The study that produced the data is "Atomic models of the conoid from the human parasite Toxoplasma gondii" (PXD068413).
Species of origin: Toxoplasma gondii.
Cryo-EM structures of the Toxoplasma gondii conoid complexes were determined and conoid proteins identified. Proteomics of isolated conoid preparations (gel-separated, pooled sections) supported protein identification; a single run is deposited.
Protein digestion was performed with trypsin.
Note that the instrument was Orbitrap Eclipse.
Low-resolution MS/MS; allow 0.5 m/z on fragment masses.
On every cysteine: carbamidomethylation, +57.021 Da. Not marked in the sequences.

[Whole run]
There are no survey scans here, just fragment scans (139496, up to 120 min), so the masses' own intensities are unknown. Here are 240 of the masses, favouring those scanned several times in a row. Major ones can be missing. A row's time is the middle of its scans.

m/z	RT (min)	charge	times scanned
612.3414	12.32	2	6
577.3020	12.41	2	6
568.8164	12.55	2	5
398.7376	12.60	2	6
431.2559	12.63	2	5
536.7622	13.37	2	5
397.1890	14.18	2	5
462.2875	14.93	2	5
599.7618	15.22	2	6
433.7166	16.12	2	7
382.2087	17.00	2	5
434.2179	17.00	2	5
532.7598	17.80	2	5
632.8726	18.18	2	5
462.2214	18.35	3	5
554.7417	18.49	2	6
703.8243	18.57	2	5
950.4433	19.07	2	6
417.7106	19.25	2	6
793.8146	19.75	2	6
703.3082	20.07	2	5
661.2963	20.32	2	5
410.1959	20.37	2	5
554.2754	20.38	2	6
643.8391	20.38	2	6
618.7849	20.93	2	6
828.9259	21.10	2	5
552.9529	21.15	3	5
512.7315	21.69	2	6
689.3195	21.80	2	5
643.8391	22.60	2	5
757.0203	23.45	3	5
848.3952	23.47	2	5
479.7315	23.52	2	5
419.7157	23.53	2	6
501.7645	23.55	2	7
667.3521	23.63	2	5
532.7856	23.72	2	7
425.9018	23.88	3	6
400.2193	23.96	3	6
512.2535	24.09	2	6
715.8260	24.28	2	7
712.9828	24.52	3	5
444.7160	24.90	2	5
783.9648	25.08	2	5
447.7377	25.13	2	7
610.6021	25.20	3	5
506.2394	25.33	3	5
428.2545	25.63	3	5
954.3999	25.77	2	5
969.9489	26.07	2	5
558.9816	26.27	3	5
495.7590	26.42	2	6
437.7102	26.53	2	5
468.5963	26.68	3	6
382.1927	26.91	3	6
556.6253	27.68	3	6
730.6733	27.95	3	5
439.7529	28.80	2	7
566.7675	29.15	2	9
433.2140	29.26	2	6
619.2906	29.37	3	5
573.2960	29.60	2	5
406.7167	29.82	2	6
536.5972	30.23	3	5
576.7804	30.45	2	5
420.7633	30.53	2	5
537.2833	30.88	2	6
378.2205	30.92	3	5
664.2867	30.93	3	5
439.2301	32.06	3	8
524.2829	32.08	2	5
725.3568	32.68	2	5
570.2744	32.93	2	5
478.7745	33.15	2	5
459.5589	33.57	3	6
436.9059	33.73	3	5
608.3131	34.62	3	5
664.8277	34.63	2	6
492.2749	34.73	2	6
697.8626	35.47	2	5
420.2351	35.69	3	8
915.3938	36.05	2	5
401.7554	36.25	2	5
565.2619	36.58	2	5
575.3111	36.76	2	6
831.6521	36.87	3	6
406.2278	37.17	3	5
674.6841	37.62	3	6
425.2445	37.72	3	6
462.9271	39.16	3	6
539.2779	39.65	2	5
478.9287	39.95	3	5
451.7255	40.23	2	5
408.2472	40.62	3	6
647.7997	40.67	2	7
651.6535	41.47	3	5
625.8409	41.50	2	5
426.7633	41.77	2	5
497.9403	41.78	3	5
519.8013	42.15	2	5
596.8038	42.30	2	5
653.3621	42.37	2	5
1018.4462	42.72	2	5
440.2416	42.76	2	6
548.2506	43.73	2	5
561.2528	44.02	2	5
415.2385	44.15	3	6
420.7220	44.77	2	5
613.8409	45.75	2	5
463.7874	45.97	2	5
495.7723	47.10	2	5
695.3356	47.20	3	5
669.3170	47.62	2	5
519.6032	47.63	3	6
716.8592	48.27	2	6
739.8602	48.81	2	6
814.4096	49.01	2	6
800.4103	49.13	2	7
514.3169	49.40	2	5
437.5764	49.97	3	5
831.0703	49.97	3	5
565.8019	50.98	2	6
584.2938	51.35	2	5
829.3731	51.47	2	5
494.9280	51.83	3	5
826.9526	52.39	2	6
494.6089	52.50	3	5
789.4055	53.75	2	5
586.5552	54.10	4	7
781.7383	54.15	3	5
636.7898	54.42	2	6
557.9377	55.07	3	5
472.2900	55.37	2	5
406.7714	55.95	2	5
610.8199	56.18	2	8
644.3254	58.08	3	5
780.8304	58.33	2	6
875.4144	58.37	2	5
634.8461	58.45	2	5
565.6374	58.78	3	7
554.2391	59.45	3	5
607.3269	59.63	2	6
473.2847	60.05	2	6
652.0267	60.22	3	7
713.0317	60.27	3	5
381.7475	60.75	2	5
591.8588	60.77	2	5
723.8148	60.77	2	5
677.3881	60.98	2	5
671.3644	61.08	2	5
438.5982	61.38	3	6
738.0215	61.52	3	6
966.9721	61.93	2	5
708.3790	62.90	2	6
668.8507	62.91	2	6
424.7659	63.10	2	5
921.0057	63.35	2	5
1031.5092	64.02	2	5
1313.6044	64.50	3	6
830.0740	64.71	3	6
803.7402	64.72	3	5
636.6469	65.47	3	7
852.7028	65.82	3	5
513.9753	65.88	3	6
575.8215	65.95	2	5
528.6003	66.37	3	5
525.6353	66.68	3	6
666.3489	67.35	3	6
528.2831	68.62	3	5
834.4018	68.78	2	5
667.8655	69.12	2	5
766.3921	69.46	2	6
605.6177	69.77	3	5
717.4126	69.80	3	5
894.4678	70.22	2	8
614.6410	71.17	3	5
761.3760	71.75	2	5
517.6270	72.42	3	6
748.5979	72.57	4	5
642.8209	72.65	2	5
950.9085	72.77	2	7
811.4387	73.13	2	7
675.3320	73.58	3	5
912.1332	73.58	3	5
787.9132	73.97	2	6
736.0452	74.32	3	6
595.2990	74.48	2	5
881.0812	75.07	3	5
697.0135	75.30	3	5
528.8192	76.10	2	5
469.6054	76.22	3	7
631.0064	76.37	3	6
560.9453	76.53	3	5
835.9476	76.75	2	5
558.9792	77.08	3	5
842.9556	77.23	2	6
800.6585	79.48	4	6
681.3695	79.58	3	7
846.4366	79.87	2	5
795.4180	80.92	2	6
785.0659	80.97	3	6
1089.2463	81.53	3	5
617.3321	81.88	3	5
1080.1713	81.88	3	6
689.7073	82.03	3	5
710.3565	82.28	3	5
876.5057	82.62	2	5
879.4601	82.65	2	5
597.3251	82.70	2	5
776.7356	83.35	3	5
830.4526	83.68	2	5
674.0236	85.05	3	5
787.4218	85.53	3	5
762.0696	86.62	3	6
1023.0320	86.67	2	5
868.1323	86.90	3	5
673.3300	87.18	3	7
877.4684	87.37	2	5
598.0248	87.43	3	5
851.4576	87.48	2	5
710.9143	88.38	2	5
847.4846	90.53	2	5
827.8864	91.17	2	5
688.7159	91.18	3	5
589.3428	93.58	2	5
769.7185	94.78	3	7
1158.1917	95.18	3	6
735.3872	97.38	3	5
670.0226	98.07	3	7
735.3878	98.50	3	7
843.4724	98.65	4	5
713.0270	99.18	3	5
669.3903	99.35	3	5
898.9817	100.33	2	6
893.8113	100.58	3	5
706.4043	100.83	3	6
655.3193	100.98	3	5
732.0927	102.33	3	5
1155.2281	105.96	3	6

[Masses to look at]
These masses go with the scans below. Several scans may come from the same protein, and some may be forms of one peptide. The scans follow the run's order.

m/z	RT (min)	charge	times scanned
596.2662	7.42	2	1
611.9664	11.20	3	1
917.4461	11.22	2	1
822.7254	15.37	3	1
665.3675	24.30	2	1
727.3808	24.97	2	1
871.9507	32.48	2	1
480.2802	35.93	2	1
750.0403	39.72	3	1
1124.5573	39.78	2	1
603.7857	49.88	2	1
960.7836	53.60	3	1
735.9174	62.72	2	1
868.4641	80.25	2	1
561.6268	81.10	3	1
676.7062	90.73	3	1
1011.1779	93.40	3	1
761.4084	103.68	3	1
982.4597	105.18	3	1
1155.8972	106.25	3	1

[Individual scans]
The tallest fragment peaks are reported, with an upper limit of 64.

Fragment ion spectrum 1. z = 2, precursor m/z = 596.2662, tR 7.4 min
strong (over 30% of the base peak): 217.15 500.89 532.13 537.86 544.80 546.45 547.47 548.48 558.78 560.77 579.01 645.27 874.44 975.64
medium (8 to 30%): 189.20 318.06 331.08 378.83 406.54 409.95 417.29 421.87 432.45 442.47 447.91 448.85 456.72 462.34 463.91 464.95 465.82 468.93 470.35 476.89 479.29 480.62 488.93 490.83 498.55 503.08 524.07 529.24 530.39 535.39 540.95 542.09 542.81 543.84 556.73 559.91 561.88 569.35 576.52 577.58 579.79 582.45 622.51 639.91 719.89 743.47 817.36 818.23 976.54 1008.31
Explained peaks: 546.45 (y(6)+), 645.27 (y(7)+), 817.36 (y(9)+), 874.44 (y(10)+), 975.64 (y(11)+), 217.15 (b(2)+), 318.06 (b(3)+), 189.20 (a(2)+), 432.45 (y(4)+ or b(5)+), 529.24 (b(6)-H2O+ or y(6)-NH3+), 976.54 (y(11)+ isotope)
Best candidate: SETGGDVGGAGER (prob. 99%)

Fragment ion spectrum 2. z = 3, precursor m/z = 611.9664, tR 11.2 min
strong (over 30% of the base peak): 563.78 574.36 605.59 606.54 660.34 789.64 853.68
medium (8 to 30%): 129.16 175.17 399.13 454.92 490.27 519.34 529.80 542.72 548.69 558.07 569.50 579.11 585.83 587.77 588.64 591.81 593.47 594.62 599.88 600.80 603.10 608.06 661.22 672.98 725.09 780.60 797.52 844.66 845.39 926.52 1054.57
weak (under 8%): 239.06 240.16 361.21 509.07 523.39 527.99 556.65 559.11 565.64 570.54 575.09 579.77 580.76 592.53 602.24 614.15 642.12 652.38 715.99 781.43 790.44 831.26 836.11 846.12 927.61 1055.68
Explained peaks: 175.17 (y(1)+), 361.21 (y(3)+), 490.27 (y(4)+), 603.10 (y(5)+), 660.34 (y(6)+), 797.52 (y(7)+), 399.13 (y(7)++), 926.52 (y(8)+), 1054.57 (y(9)+), 527.99 (y(9)++), 591.81 (y(10)++), 725.09 (y(12)++), 789.64 (y(13)++), 853.68 (y(14)++), 569.50 (y(14)+++), 129.16 (b(2)++), 652.38 (b(5)+), 587.77 (b(9)++), 672.98 (b(11)++), 715.99 (y(12)-H2O++), 844.66 (y(14)-H2O++), 454.92 (b(7)++ or y(8)-H2O++), 780.60 (b(6)+ or y(13)-H2O++), 927.61 (y(8)+ isotope), 1055.68 (y(9)+ isotope)
Best candidate: KQEEHKQEHGIEGER (prob. 99%)

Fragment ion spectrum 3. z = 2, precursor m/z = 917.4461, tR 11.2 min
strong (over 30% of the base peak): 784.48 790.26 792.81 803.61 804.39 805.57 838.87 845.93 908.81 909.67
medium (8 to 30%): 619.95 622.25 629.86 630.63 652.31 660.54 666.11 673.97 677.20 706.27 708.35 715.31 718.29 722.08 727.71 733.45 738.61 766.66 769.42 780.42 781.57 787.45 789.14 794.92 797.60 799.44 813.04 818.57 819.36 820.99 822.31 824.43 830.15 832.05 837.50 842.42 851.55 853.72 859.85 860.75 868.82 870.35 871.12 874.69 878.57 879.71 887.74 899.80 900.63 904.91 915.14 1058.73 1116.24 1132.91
Explained peaks: 652.31 (b(5)+), 780.42 (b(6)+), 660.54 (y(11)++ or y(6)+), 908.81 (prec-H2O++)
Best candidate: KQEEHKQEHGIEGER (prob. 90%)

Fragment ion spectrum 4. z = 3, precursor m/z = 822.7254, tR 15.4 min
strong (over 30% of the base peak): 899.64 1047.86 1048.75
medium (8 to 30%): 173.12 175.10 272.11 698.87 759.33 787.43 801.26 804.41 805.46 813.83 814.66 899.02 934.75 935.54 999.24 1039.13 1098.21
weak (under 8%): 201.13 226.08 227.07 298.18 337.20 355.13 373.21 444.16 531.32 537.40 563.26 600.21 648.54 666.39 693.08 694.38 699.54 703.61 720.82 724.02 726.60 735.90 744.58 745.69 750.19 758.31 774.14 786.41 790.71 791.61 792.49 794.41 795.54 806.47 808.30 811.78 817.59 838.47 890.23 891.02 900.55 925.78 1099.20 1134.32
Explained peaks: 175.10 (y(1)+), 531.32 (y(4)+), 899.02 (y(18)++), 934.75 (y(19)++), 999.24 (y(20)++), 1047.86 (y(21)++), 698.87 (y(21)+++), 1098.21 (y(22)++), 201.13 (b(2)+), 272.11 (b(3)+), 373.21 (b(4)+), 355.13 (b(4)-H2O+), 173.12 (a(2)+)
Best candidate: EAATPEAPGGQQAGEGKPSGDAERR (prob. 90%)

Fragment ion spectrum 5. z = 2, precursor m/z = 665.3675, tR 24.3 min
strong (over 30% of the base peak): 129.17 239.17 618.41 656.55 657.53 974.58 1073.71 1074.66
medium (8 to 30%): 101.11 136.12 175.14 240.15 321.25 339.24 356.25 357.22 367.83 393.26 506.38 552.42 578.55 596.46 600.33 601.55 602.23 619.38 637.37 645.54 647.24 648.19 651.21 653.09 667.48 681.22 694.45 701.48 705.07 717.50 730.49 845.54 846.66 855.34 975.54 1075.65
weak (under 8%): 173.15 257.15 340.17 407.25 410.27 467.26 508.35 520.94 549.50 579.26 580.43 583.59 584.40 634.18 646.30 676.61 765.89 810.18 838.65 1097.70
Explained peaks: 175.14 (y(1)+), 393.26 (y(3)+), 618.41 (y(5)+), 717.50 (y(6)+), 845.54 (y(7)+), 974.58 (y(8)+), 1073.71 (y(9)+), 601.55 (y(10)++), 257.15 (b(2)+), 356.25 (b(3)+), 578.55 (b(10)++), 239.17 (b(2)-H2O+), 339.24 (b(3)-NH3+), 467.26 (b(4)-H2O+), 596.46 (b(5)-NH3+), 694.45 (b(6)-H2O+), 101.11 (a(1)+), 656.55 (prec-H2O++), 619.38 (y(5)+ isotope), 846.66 (y(7)+ isotope), 975.54 (y(8)+ isotope)
Best candidate: QKVEQVPQAFR (prob. 99%)

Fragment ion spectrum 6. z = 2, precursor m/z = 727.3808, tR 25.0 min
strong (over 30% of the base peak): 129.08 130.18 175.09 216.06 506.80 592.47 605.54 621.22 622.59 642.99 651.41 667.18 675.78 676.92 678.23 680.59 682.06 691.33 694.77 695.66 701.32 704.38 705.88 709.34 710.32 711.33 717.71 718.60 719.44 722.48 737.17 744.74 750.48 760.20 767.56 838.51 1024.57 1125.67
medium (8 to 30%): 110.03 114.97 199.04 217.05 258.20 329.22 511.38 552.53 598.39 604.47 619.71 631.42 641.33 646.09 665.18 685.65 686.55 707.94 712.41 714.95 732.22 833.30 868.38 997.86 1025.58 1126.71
Explained peaks: 511.38 (y(4)+), 767.56 (y(6)+), 838.51 (y(7)+), 1024.57 (y(8)+), 1125.67 (y(9)+), 216.06 (b(2)+), 329.22 (b(3)+), 258.20 (y(2)-NH3+), 199.04 (b(2)-NH3+), 598.39 (b(5)-H2O+), 718.60 (prec-H2O++), 110.03 (imm H), 1025.58 (y(8)+ isotope), 1126.71 (y(9)+ isotope)
Best candidate: TNLTWAQQHVQK (prob. 99%)

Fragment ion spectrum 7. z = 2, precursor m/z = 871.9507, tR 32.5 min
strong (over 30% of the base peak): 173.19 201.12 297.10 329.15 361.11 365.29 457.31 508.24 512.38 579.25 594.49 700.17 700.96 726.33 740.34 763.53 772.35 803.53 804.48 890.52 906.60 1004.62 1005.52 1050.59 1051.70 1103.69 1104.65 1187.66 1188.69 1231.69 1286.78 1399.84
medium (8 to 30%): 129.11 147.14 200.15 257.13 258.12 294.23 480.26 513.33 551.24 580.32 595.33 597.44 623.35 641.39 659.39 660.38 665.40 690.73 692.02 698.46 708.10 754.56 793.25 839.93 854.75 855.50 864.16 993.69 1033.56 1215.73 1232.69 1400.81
Explained peaks: 665.40 (y(5)+), 906.60 (y(7)+), 993.69 (y(8)+), 1050.59 (y(9)+), 1187.66 (y(10)+), 594.49 (y(10)++), 1286.78 (y(11)+), 708.10 (y(12)++), 201.12 (b(2)+), 329.15 (b(3)+), 457.31 (b(4)+), 1033.56 (y(9)-NH3+), 173.19 (a(2)+), 1051.70 (y(9)+ isotope), 1188.69 (y(10)+ isotope)
Best candidate: SIQQVHGSLQQSFQR (prob. 99%)

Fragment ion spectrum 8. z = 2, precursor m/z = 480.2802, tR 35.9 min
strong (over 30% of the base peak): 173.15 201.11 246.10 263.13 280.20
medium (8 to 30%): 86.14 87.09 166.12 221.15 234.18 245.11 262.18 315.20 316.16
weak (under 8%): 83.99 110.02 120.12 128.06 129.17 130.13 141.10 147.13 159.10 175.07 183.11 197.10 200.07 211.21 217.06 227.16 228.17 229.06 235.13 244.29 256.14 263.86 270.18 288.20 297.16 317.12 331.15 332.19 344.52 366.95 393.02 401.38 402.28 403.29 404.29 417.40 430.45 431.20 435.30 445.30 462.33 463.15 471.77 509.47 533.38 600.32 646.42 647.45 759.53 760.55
Explained peaks: 175.07 (y(1)+), 262.18 (y(2)+), 404.29 (y(4)+), 533.38 (y(5)+), 646.42 (y(6)+), 759.53 (y(7)+), 201.11 (b(2)+), 245.11 (y(2)-NH3+), 315.20 (y(3)-H2O+), 316.16 (y(3)-NH3+), 183.11 (b(2)-H2O+), 173.15 (a(2)+), 86.14 (imm L/I), 647.45 (y(6)+ isotope), 760.55 (y(7)+ isotope)
Best candidate: VTILEAASR (prob. 99%)

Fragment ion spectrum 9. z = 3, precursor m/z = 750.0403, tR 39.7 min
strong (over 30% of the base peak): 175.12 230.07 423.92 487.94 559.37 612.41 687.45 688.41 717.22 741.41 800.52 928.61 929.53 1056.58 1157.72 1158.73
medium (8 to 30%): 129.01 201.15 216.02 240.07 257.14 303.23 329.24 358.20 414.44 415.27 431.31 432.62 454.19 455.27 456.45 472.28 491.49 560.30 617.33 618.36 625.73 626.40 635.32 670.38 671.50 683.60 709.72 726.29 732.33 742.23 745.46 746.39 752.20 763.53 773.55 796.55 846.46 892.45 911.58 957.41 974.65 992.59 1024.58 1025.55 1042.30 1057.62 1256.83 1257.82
Explained peaks: 175.12 (y(1)+), 303.23 (y(2)+), 431.31 (y(3)+), 559.37 (y(4)+), 687.45 (y(5)+), 800.52 (y(6)+), 928.61 (y(7)+), 1056.58 (y(8)+), 1157.72 (y(9)+), 1256.83 (y(10)+), 257.14 (b(2)+), 472.28 (b(4)+), 635.32 (b(5)+), 763.53 (b(6)+), 992.59 (b(8)+), 670.38 (y(5)-NH3+), 911.58 (y(7)-NH3+), 454.19 (b(4)-H2O+), 455.27 (b(4)-NH3+), 617.33 (b(5)-H2O+), 618.36 (b(5)-NH3+), 745.46 (b(6)-H2O+), 846.46 (b(7)-H2O+), 560.30 (y(4)+ isotope), 688.41 (y(5)+ isotope), 929.53 (y(7)+ isotope), 1057.62 (y(8)+ isotope), 1158.73 (y(9)+ isotope), 1257.82 (y(10)+ isotope)
Best candidate: QQSQYQTQVTQQLQQQQR (prob. 99%)

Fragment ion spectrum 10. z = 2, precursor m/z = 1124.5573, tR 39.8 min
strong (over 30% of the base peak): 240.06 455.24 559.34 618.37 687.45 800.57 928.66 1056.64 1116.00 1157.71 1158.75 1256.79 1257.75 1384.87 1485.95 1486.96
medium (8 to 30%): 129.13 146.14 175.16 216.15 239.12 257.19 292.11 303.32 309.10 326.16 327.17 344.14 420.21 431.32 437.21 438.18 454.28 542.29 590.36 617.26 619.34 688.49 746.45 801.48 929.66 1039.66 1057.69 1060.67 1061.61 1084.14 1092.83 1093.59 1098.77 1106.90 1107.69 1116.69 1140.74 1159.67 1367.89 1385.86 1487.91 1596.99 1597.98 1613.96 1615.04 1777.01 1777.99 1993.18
Same neutral mass as scan 9, in a different charge state and at about the same time. The peaks in common include scan 9's y(3)+, y(4)+, y(5)+, y(6)+, y(7)+, y(8)+, y(9)+ and y(10)+.
Explained peaks: 175.16 (y(1)+), 303.32 (y(2)+), 431.32 (y(3)+), 559.34 (y(4)+), 687.45 (y(5)+), 800.57 (y(6)+), 928.66 (y(7)+), 1056.64 (y(8)+), 1157.71 (y(9)+), 1256.79 (y(10)+), 1384.87 (y(11)+), 1485.95 (y(12)+), 1613.96 (y(13)+), 1777.01 (y(14)+), 1060.67 (y(17)++), 257.19 (b(2)+), 344.14 (b(3)+), 542.29 (y(4)-NH3+), 1039.66 (y(8)-NH3+), 1140.74 (y(9)-NH3+), 1367.89 (y(11)-NH3+), 1596.99 (y(13)-NH3+), 239.12 (b(2)-H2O+), 326.16 (b(3)-H2O+), 327.17 (b(3)-NH3+), 454.28 (b(4)-H2O+), 455.24 (b(4)-NH3+), 617.26 (b(5)-H2O+), 618.37 (b(5)-NH3+), 746.45 (b(6)-NH3+), 1116.00 (prec-H2O++), 619.34 (b(5)-NH3+ isotope), 688.49 (y(5)+ isotope), 801.48 (y(6)+ isotope), 929.66 (y(7)+ isotope), 1057.69 (y(8)+ isotope), 1158.75 (y(9)+ isotope), 1385.86 (y(11)+ isotope), 1486.96 (y(12)+ isotope), 1597.98 (y(13)-NH3+ isotope), 1615.04 (y(13)+ isotope), 1777.99 (y(14)+ isotope)
Best candidate: QQSQYQTQVTQQLQQQQR (prob. 99%)

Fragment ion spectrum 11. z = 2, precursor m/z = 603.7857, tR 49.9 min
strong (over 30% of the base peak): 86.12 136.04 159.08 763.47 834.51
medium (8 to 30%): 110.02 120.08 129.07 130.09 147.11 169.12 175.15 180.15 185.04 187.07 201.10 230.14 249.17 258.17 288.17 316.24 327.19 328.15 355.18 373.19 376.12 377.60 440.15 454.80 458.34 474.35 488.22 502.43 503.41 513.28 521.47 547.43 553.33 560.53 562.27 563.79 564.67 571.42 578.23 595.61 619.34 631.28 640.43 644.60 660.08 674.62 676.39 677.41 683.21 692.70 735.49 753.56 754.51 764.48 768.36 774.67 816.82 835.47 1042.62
Explained peaks: 147.11 (y(1)+), 676.39 (y(6)+), 763.47 (y(7)+), 834.51 (y(8)+), 187.07 (b(2)+), 373.19 (b(3)+), 258.17 (y(2)-H2O+), 169.12 (b(2)-H2O+), 355.18 (b(3)-H2O+), 513.28 (b(5)-H2O+), 86.12 (imm L/I), 764.48 (y(7)+ isotope), 835.47 (y(8)+ isotope)
Best candidate: DAWASASELEK (prob. 99%)

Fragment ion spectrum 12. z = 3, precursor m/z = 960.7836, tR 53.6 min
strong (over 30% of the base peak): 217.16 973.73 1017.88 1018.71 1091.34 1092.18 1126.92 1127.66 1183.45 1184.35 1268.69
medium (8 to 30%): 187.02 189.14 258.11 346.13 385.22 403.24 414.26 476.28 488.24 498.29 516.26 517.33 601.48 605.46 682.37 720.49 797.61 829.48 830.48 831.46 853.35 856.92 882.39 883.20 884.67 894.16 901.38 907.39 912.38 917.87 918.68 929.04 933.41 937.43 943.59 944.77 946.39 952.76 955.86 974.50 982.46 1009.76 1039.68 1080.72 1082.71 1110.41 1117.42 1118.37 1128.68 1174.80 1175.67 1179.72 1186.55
Explained peaks: 476.28 (y(4)+), 605.46 (y(5)+), 720.49 (y(6)+), 1179.72 (y(10)+), 882.39 (y(16)++), 917.87 (y(17)++), 1017.88 (y(19)++), 1091.34 (y(20)++), 1126.92 (y(21)++), 1183.45 (y(22)++), 217.16 (b(2)+), 346.13 (b(3)+), 403.24 (b(4)+), 516.26 (b(5)+), 952.76 (b(19)++), 912.38 (b(26)+++), 385.22 (b(4)-H2O+), 498.29 (b(5)-H2O+), 682.37 (b(7)-H2O+), 829.48 (b(8)-H2O+), 943.59 (b(19)-H2O++), 189.14 (a(2)+)
Best candidate: SEEGLLAFAQASGSHSETTEKDETVEK (prob. 99%)

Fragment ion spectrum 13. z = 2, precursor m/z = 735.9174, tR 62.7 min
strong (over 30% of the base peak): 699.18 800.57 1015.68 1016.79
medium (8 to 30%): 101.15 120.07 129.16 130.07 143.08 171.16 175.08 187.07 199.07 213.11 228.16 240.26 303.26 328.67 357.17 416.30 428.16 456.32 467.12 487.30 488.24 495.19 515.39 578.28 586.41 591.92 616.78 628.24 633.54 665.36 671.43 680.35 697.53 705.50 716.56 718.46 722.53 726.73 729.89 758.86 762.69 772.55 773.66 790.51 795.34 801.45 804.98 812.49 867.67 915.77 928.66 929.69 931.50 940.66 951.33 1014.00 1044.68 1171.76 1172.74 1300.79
Explained peaks: 175.08 (y(1)+), 303.26 (y(2)+), 416.30 (y(3)+), 487.30 (y(4)+), 586.41 (y(5)+), 800.57 (y(7)+), 928.66 (y(8)+), 1015.68 (y(9)+), 1171.76 (y(11)+), 1300.79 (y(12)+), 171.16 (b(2)+), 357.17 (b(4)+), 456.32 (b(5)+), 671.43 (b(7)+), 772.55 (b(8)+), 143.08 (a(2)+), 515.39 (a(6)+), 801.45 (y(7)+ isotope), 1016.79 (y(9)+ isotope), 1172.74 (y(11)+ isotope)
Best candidate: AVEGVSQTLVALQR (prob. 99%)

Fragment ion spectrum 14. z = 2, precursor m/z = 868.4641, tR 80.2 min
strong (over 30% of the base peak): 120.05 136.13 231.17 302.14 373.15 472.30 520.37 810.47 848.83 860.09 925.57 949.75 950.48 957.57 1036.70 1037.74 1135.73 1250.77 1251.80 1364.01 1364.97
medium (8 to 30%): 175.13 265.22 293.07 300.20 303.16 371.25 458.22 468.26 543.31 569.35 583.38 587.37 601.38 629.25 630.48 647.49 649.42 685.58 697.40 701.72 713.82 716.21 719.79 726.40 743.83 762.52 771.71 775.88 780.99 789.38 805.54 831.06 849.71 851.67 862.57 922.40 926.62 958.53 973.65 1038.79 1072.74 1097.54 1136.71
Explained peaks: 175.13 (y(1)+), 472.30 (y(4)+), 685.58 (y(6)+), 848.83 (y(7)+), 949.75 (y(8)+), 1036.70 (y(9)+), 1135.73 (y(10)+), 1250.77 (y(11)+), 1364.01 (y(12)+), 231.17 (b(2)+), 302.14 (b(3)+), 373.15 (b(4)+), 601.38 (b(6)+), 468.26 (b(5)-H2O+), 583.38 (b(6)-H2O+), 458.22 (a(5)+), 136.13 (imm Y), 849.71 (y(7)+ isotope), 1037.74 (y(9)+ isotope), 1136.71 (y(10)+ isotope), 1251.80 (y(11)+ isotope)
Best candidate: TEAALDVSTYNVALLR (prob. 99%)

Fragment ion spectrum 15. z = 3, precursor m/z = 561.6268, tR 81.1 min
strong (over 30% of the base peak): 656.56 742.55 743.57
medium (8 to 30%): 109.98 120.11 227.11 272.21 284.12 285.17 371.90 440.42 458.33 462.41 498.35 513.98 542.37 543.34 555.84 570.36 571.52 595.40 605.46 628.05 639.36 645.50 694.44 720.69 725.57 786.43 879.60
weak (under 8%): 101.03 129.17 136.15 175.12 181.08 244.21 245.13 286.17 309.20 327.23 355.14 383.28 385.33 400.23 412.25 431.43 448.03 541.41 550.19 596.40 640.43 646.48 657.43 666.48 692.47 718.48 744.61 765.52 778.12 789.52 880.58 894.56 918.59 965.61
Explained peaks: 175.12 (y(1)+), 272.21 (y(2)+), 385.33 (y(3)+), 498.35 (y(4)+), 645.50 (y(5)+), 742.55 (y(6)+), 371.90 (y(6)++), 879.60 (y(7)+), 440.42 (y(7)++), 513.98 (y(8)++), 571.52 (y(9)++), 628.05 (y(10)++), 656.56 (y(11)++), 720.69 (y(13)++), 778.12 (y(14)++), 244.21 (b(2)+), 542.37 (b(6)+), 725.57 (y(6)-NH3+), 227.11 (b(2)-NH3+), 284.12 (b(3)-NH3+), 355.14 (b(4)-NH3+), 412.25 (b(5)-NH3+), 639.36 (b(7)-H2O+), 786.43 (b(8)-H2O+), 462.41 (b(9)-H2O++), 101.03 (a(1)+), 555.84 (prec-H2O+++), 109.98 (imm H), 120.11 (imm F), 640.43 (b(7)-H2O+ isotope), 646.48 (y(5)+ isotope), 743.57 (y(6)+ isotope), 880.58 (y(7)+ isotope)
Best candidate: QDGAGLDFHPFLLPR (prob. 99%)

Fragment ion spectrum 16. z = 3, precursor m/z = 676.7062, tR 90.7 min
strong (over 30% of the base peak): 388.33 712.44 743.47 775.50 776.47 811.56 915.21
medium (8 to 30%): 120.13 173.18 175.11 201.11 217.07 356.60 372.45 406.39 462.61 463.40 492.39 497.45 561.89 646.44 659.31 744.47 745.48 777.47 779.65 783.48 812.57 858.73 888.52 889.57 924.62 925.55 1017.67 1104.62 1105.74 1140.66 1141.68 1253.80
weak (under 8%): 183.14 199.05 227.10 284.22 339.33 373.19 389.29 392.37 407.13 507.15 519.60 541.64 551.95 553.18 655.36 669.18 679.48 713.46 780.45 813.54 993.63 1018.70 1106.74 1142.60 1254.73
Explained peaks: 175.11 (y(1)+), 492.39 (y(4)+), 775.50 (y(6)+), 388.33 (y(6)++), 888.52 (y(7)+), 1017.67 (y(8)+), 1104.62 (y(9)+), 659.31 (y(11)++), 655.36 (b(7)+), 712.44 (b(8)+), 811.56 (b(9)+), 406.39 (b(9)++), 924.62 (b(10)+), 1140.66 (b(12)+), 1253.80 (b(13)+), 993.63 (b(11)-H2O+), 497.45 (b(11)-H2O++), 561.89 (b(12)-H2O++), 120.13 (imm F), 713.46 (b(8)+ isotope), 776.47 (y(6)+ isotope), 812.57 (b(9)+ isotope), 889.57 (y(7)+ isotope), 925.55 (b(10)+ isotope), 1018.70 (y(8)+ isotope), 1105.74 (y(9)+ isotope), 1141.68 (b(12)+ isotope), 1254.73 (b(13)+ isotope)
Best candidate: AARPSTAGVLSELPWAFVR (prob. 99%)

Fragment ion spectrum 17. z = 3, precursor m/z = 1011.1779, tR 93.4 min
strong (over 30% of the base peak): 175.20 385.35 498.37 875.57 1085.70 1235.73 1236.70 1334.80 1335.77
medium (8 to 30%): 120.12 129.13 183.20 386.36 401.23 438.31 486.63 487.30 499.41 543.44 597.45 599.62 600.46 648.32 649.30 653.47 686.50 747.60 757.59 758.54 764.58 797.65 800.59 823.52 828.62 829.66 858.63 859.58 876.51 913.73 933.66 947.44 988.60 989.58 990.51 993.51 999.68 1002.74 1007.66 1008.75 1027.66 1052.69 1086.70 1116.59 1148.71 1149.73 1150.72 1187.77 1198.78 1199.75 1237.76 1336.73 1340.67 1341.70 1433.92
Explained peaks: 175.20 (y(1)+), 385.35 (y(3)+), 498.37 (y(4)+), 597.45 (y(5)+), 757.59 (y(6)+), 828.62 (y(7)+), 988.60 (y(8)+), 1148.71 (y(9)+), 1235.73 (y(10)+), 1334.80 (y(11)+), 1433.92 (y(12)+), 747.60 (b(6)+), 875.57 (b(7)+), 438.31 (b(7)++), 1085.70 (b(9)+), 543.44 (b(9)++), 1198.78 (b(10)+), 764.58 (b(13)++), 933.66 (b(17)-H2O++), 120.12 (imm F), 386.36 (y(3)+ isotope), 499.41 (y(4)+ isotope), 829.66 (y(7)+ isotope), 876.51 (b(7)+ isotope), 1086.70 (b(9)+ isotope), 1149.73 (y(9)+ isotope), 1199.75 (b(10)+ isotope), 1236.70 (y(10)+ isotope), 1335.77 (y(11)+ isotope)
Best candidate: NIKFDEQPLLVDDAVVSCCACVLPLR (prob. 99%)

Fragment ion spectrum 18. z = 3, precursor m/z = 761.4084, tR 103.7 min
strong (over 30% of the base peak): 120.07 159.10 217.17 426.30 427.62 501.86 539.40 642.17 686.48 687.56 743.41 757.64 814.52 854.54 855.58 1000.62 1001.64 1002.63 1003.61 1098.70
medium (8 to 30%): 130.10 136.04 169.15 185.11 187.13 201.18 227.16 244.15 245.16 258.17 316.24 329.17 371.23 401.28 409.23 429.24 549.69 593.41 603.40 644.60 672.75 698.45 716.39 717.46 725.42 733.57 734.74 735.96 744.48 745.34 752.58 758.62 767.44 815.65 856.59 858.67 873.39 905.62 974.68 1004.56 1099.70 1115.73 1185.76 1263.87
Explained peaks: 329.17 (y(3)+), 426.30 (y(4)+), 539.40 (y(5)+), 686.48 (y(6)+), 757.64 (y(7)+), 854.54 (y(8)+), 1001.64 (y(9)+), 1098.70 (y(10)+), 1185.76 (y(11)+), 642.17 (y(12)++), 258.17 (b(2)+), 743.41 (b(7)+), 814.52 (b(8)+), 1000.62 (b(9)+), 725.42 (b(7)-H2O+), 549.69 (b(10)++ or y(10)++), 120.07 (imm F), 159.10 (imm W), 758.62 (y(7)+ isotope), 855.58 (y(8)+ isotope), 1099.70 (y(10)+ isotope)
Best candidate: EKGDSLLAWPSPFPAFLPPGR (prob. 90%)

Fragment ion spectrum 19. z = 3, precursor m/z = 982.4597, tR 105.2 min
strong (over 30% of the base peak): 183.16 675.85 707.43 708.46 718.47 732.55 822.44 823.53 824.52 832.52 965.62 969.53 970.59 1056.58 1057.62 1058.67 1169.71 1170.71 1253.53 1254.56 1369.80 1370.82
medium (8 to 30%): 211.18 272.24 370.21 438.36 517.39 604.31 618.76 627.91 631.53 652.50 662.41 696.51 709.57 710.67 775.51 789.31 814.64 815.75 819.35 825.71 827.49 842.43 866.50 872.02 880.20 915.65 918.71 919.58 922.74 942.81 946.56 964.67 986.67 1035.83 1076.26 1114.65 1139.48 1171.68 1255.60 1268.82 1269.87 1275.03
Explained peaks: 272.24 (y(2)+), 707.43 (y(7)+), 822.44 (y(8)+), 969.53 (y(9)+), 1056.58 (y(10)+), 1169.71 (y(11)+), 1369.80 (y(13)+), 1139.48 (b(12)+), 1253.53 (b(13)+), 675.85 (b(14)++), 732.55 (b(15)++), 832.52 (b(17)++), 823.53 (b(17)-H2O++), 880.20 (b(18)-H2O++), 970.59 (y(9)+ isotope), 1057.62 (y(10)+ isotope), 1170.71 (y(11)+ isotope), 1370.82 (y(13)+ isotope)
Best candidate: GEAGEHGGEGEENPLLSLLSFDGSGSFPR (prob. 90%)

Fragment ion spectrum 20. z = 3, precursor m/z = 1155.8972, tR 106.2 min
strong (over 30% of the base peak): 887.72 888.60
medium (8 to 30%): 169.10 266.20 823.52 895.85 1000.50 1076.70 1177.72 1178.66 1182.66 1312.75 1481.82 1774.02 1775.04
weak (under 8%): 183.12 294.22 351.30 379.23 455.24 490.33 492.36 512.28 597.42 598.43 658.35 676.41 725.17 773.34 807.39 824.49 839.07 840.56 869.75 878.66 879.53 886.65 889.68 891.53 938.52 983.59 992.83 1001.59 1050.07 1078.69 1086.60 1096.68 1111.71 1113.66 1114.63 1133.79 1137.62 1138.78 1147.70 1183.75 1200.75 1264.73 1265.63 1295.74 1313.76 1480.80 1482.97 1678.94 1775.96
Explained peaks: -
Best candidate: not identified

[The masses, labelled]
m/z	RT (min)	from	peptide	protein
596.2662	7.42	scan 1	SETGGDVGGAGER	Uncharacterized protein (A0A7J6JV72)
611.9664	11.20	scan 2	KQEEHKQEHGIEGER	Uncharacterized protein (A0A7J6JV72)
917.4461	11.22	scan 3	KQEEHKQEHGIEGER	Uncharacterized protein (A0A7J6JV72)
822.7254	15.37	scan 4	EAATPEAPGGQQAGEGKPSGDAERR	Uncharacterized protein (A0A7J6JV72)
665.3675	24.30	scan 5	QKVEQVPQAFR	Uncharacterized protein (A0A7J6JV72)
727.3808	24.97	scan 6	TNLTWAQQHVQK	Uncharacterized protein (A0A7J6JV72)
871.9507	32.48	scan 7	SIQQVHGSLQQSFQR	Uncharacterized protein (A0A7J6JV72)
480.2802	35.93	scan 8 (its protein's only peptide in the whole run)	VTILEAASR	3' exoribonuclease family, domain 1 domain-containing protein (S8F2W2) (rests on one peptide)
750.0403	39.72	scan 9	QQSQYQTQVTQQLQQQQR	Uncharacterized protein (A0A7J6JV72)
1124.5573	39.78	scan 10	QQSQYQTQVTQQLQQQQR	Uncharacterized protein (A0A7J6JV72)
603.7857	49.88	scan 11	DAWASASELEK	Uncharacterized protein (A0A7J6JV72)
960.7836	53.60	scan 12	SEEGLLAFAQASGSHSETTEKDETVEK	Uncharacterized protein (A0A7J6JV72)
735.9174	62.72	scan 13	AVEGVSQTLVALQR	Uncharacterized protein (A0A7J6JV72)
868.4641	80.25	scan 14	TEAALDVSTYNVALLR	Uncharacterized protein (A0A7J6JV72)
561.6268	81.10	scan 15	QDGAGLDFHPFLLPR	Uncharacterized protein (A0A7J6JV72)
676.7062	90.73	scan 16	AARPSTAGVLSELPWAFVR	Uncharacterized protein (A0A7J6JV72)
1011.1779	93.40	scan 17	NIKFDEQPLLVDDAVVSCCACVLPLR	Uncharacterized protein (A0A7J6JV72)
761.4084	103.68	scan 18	EKGDSLLAWPSPFPAFLPPGR	Uncharacterized protein (A0A7J6JV72)
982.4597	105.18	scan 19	GEAGEHGGEGEENPLLSLLSFDGSGSFPR	Uncharacterized protein (A0A7J6JV72)
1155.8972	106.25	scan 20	unassigned	-

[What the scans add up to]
- Scans 1, 2, 3, 4, 5, 6, 7, 9, 10, 11, 12, 13, 14, 15, 16, 17, 18 and 19: 16 peptides of Uncharacterized protein (TGRH88_057940, A0A7J6JV72). These scans cover residues 32-46, 125-169, 183-203, 397-433, 767-785, 809-833, 1066-1080, 1372-1398, 1524-1538, 1584-1615, 1622-1632, 1702-1714 and 1847-1858 of its 1893 residues.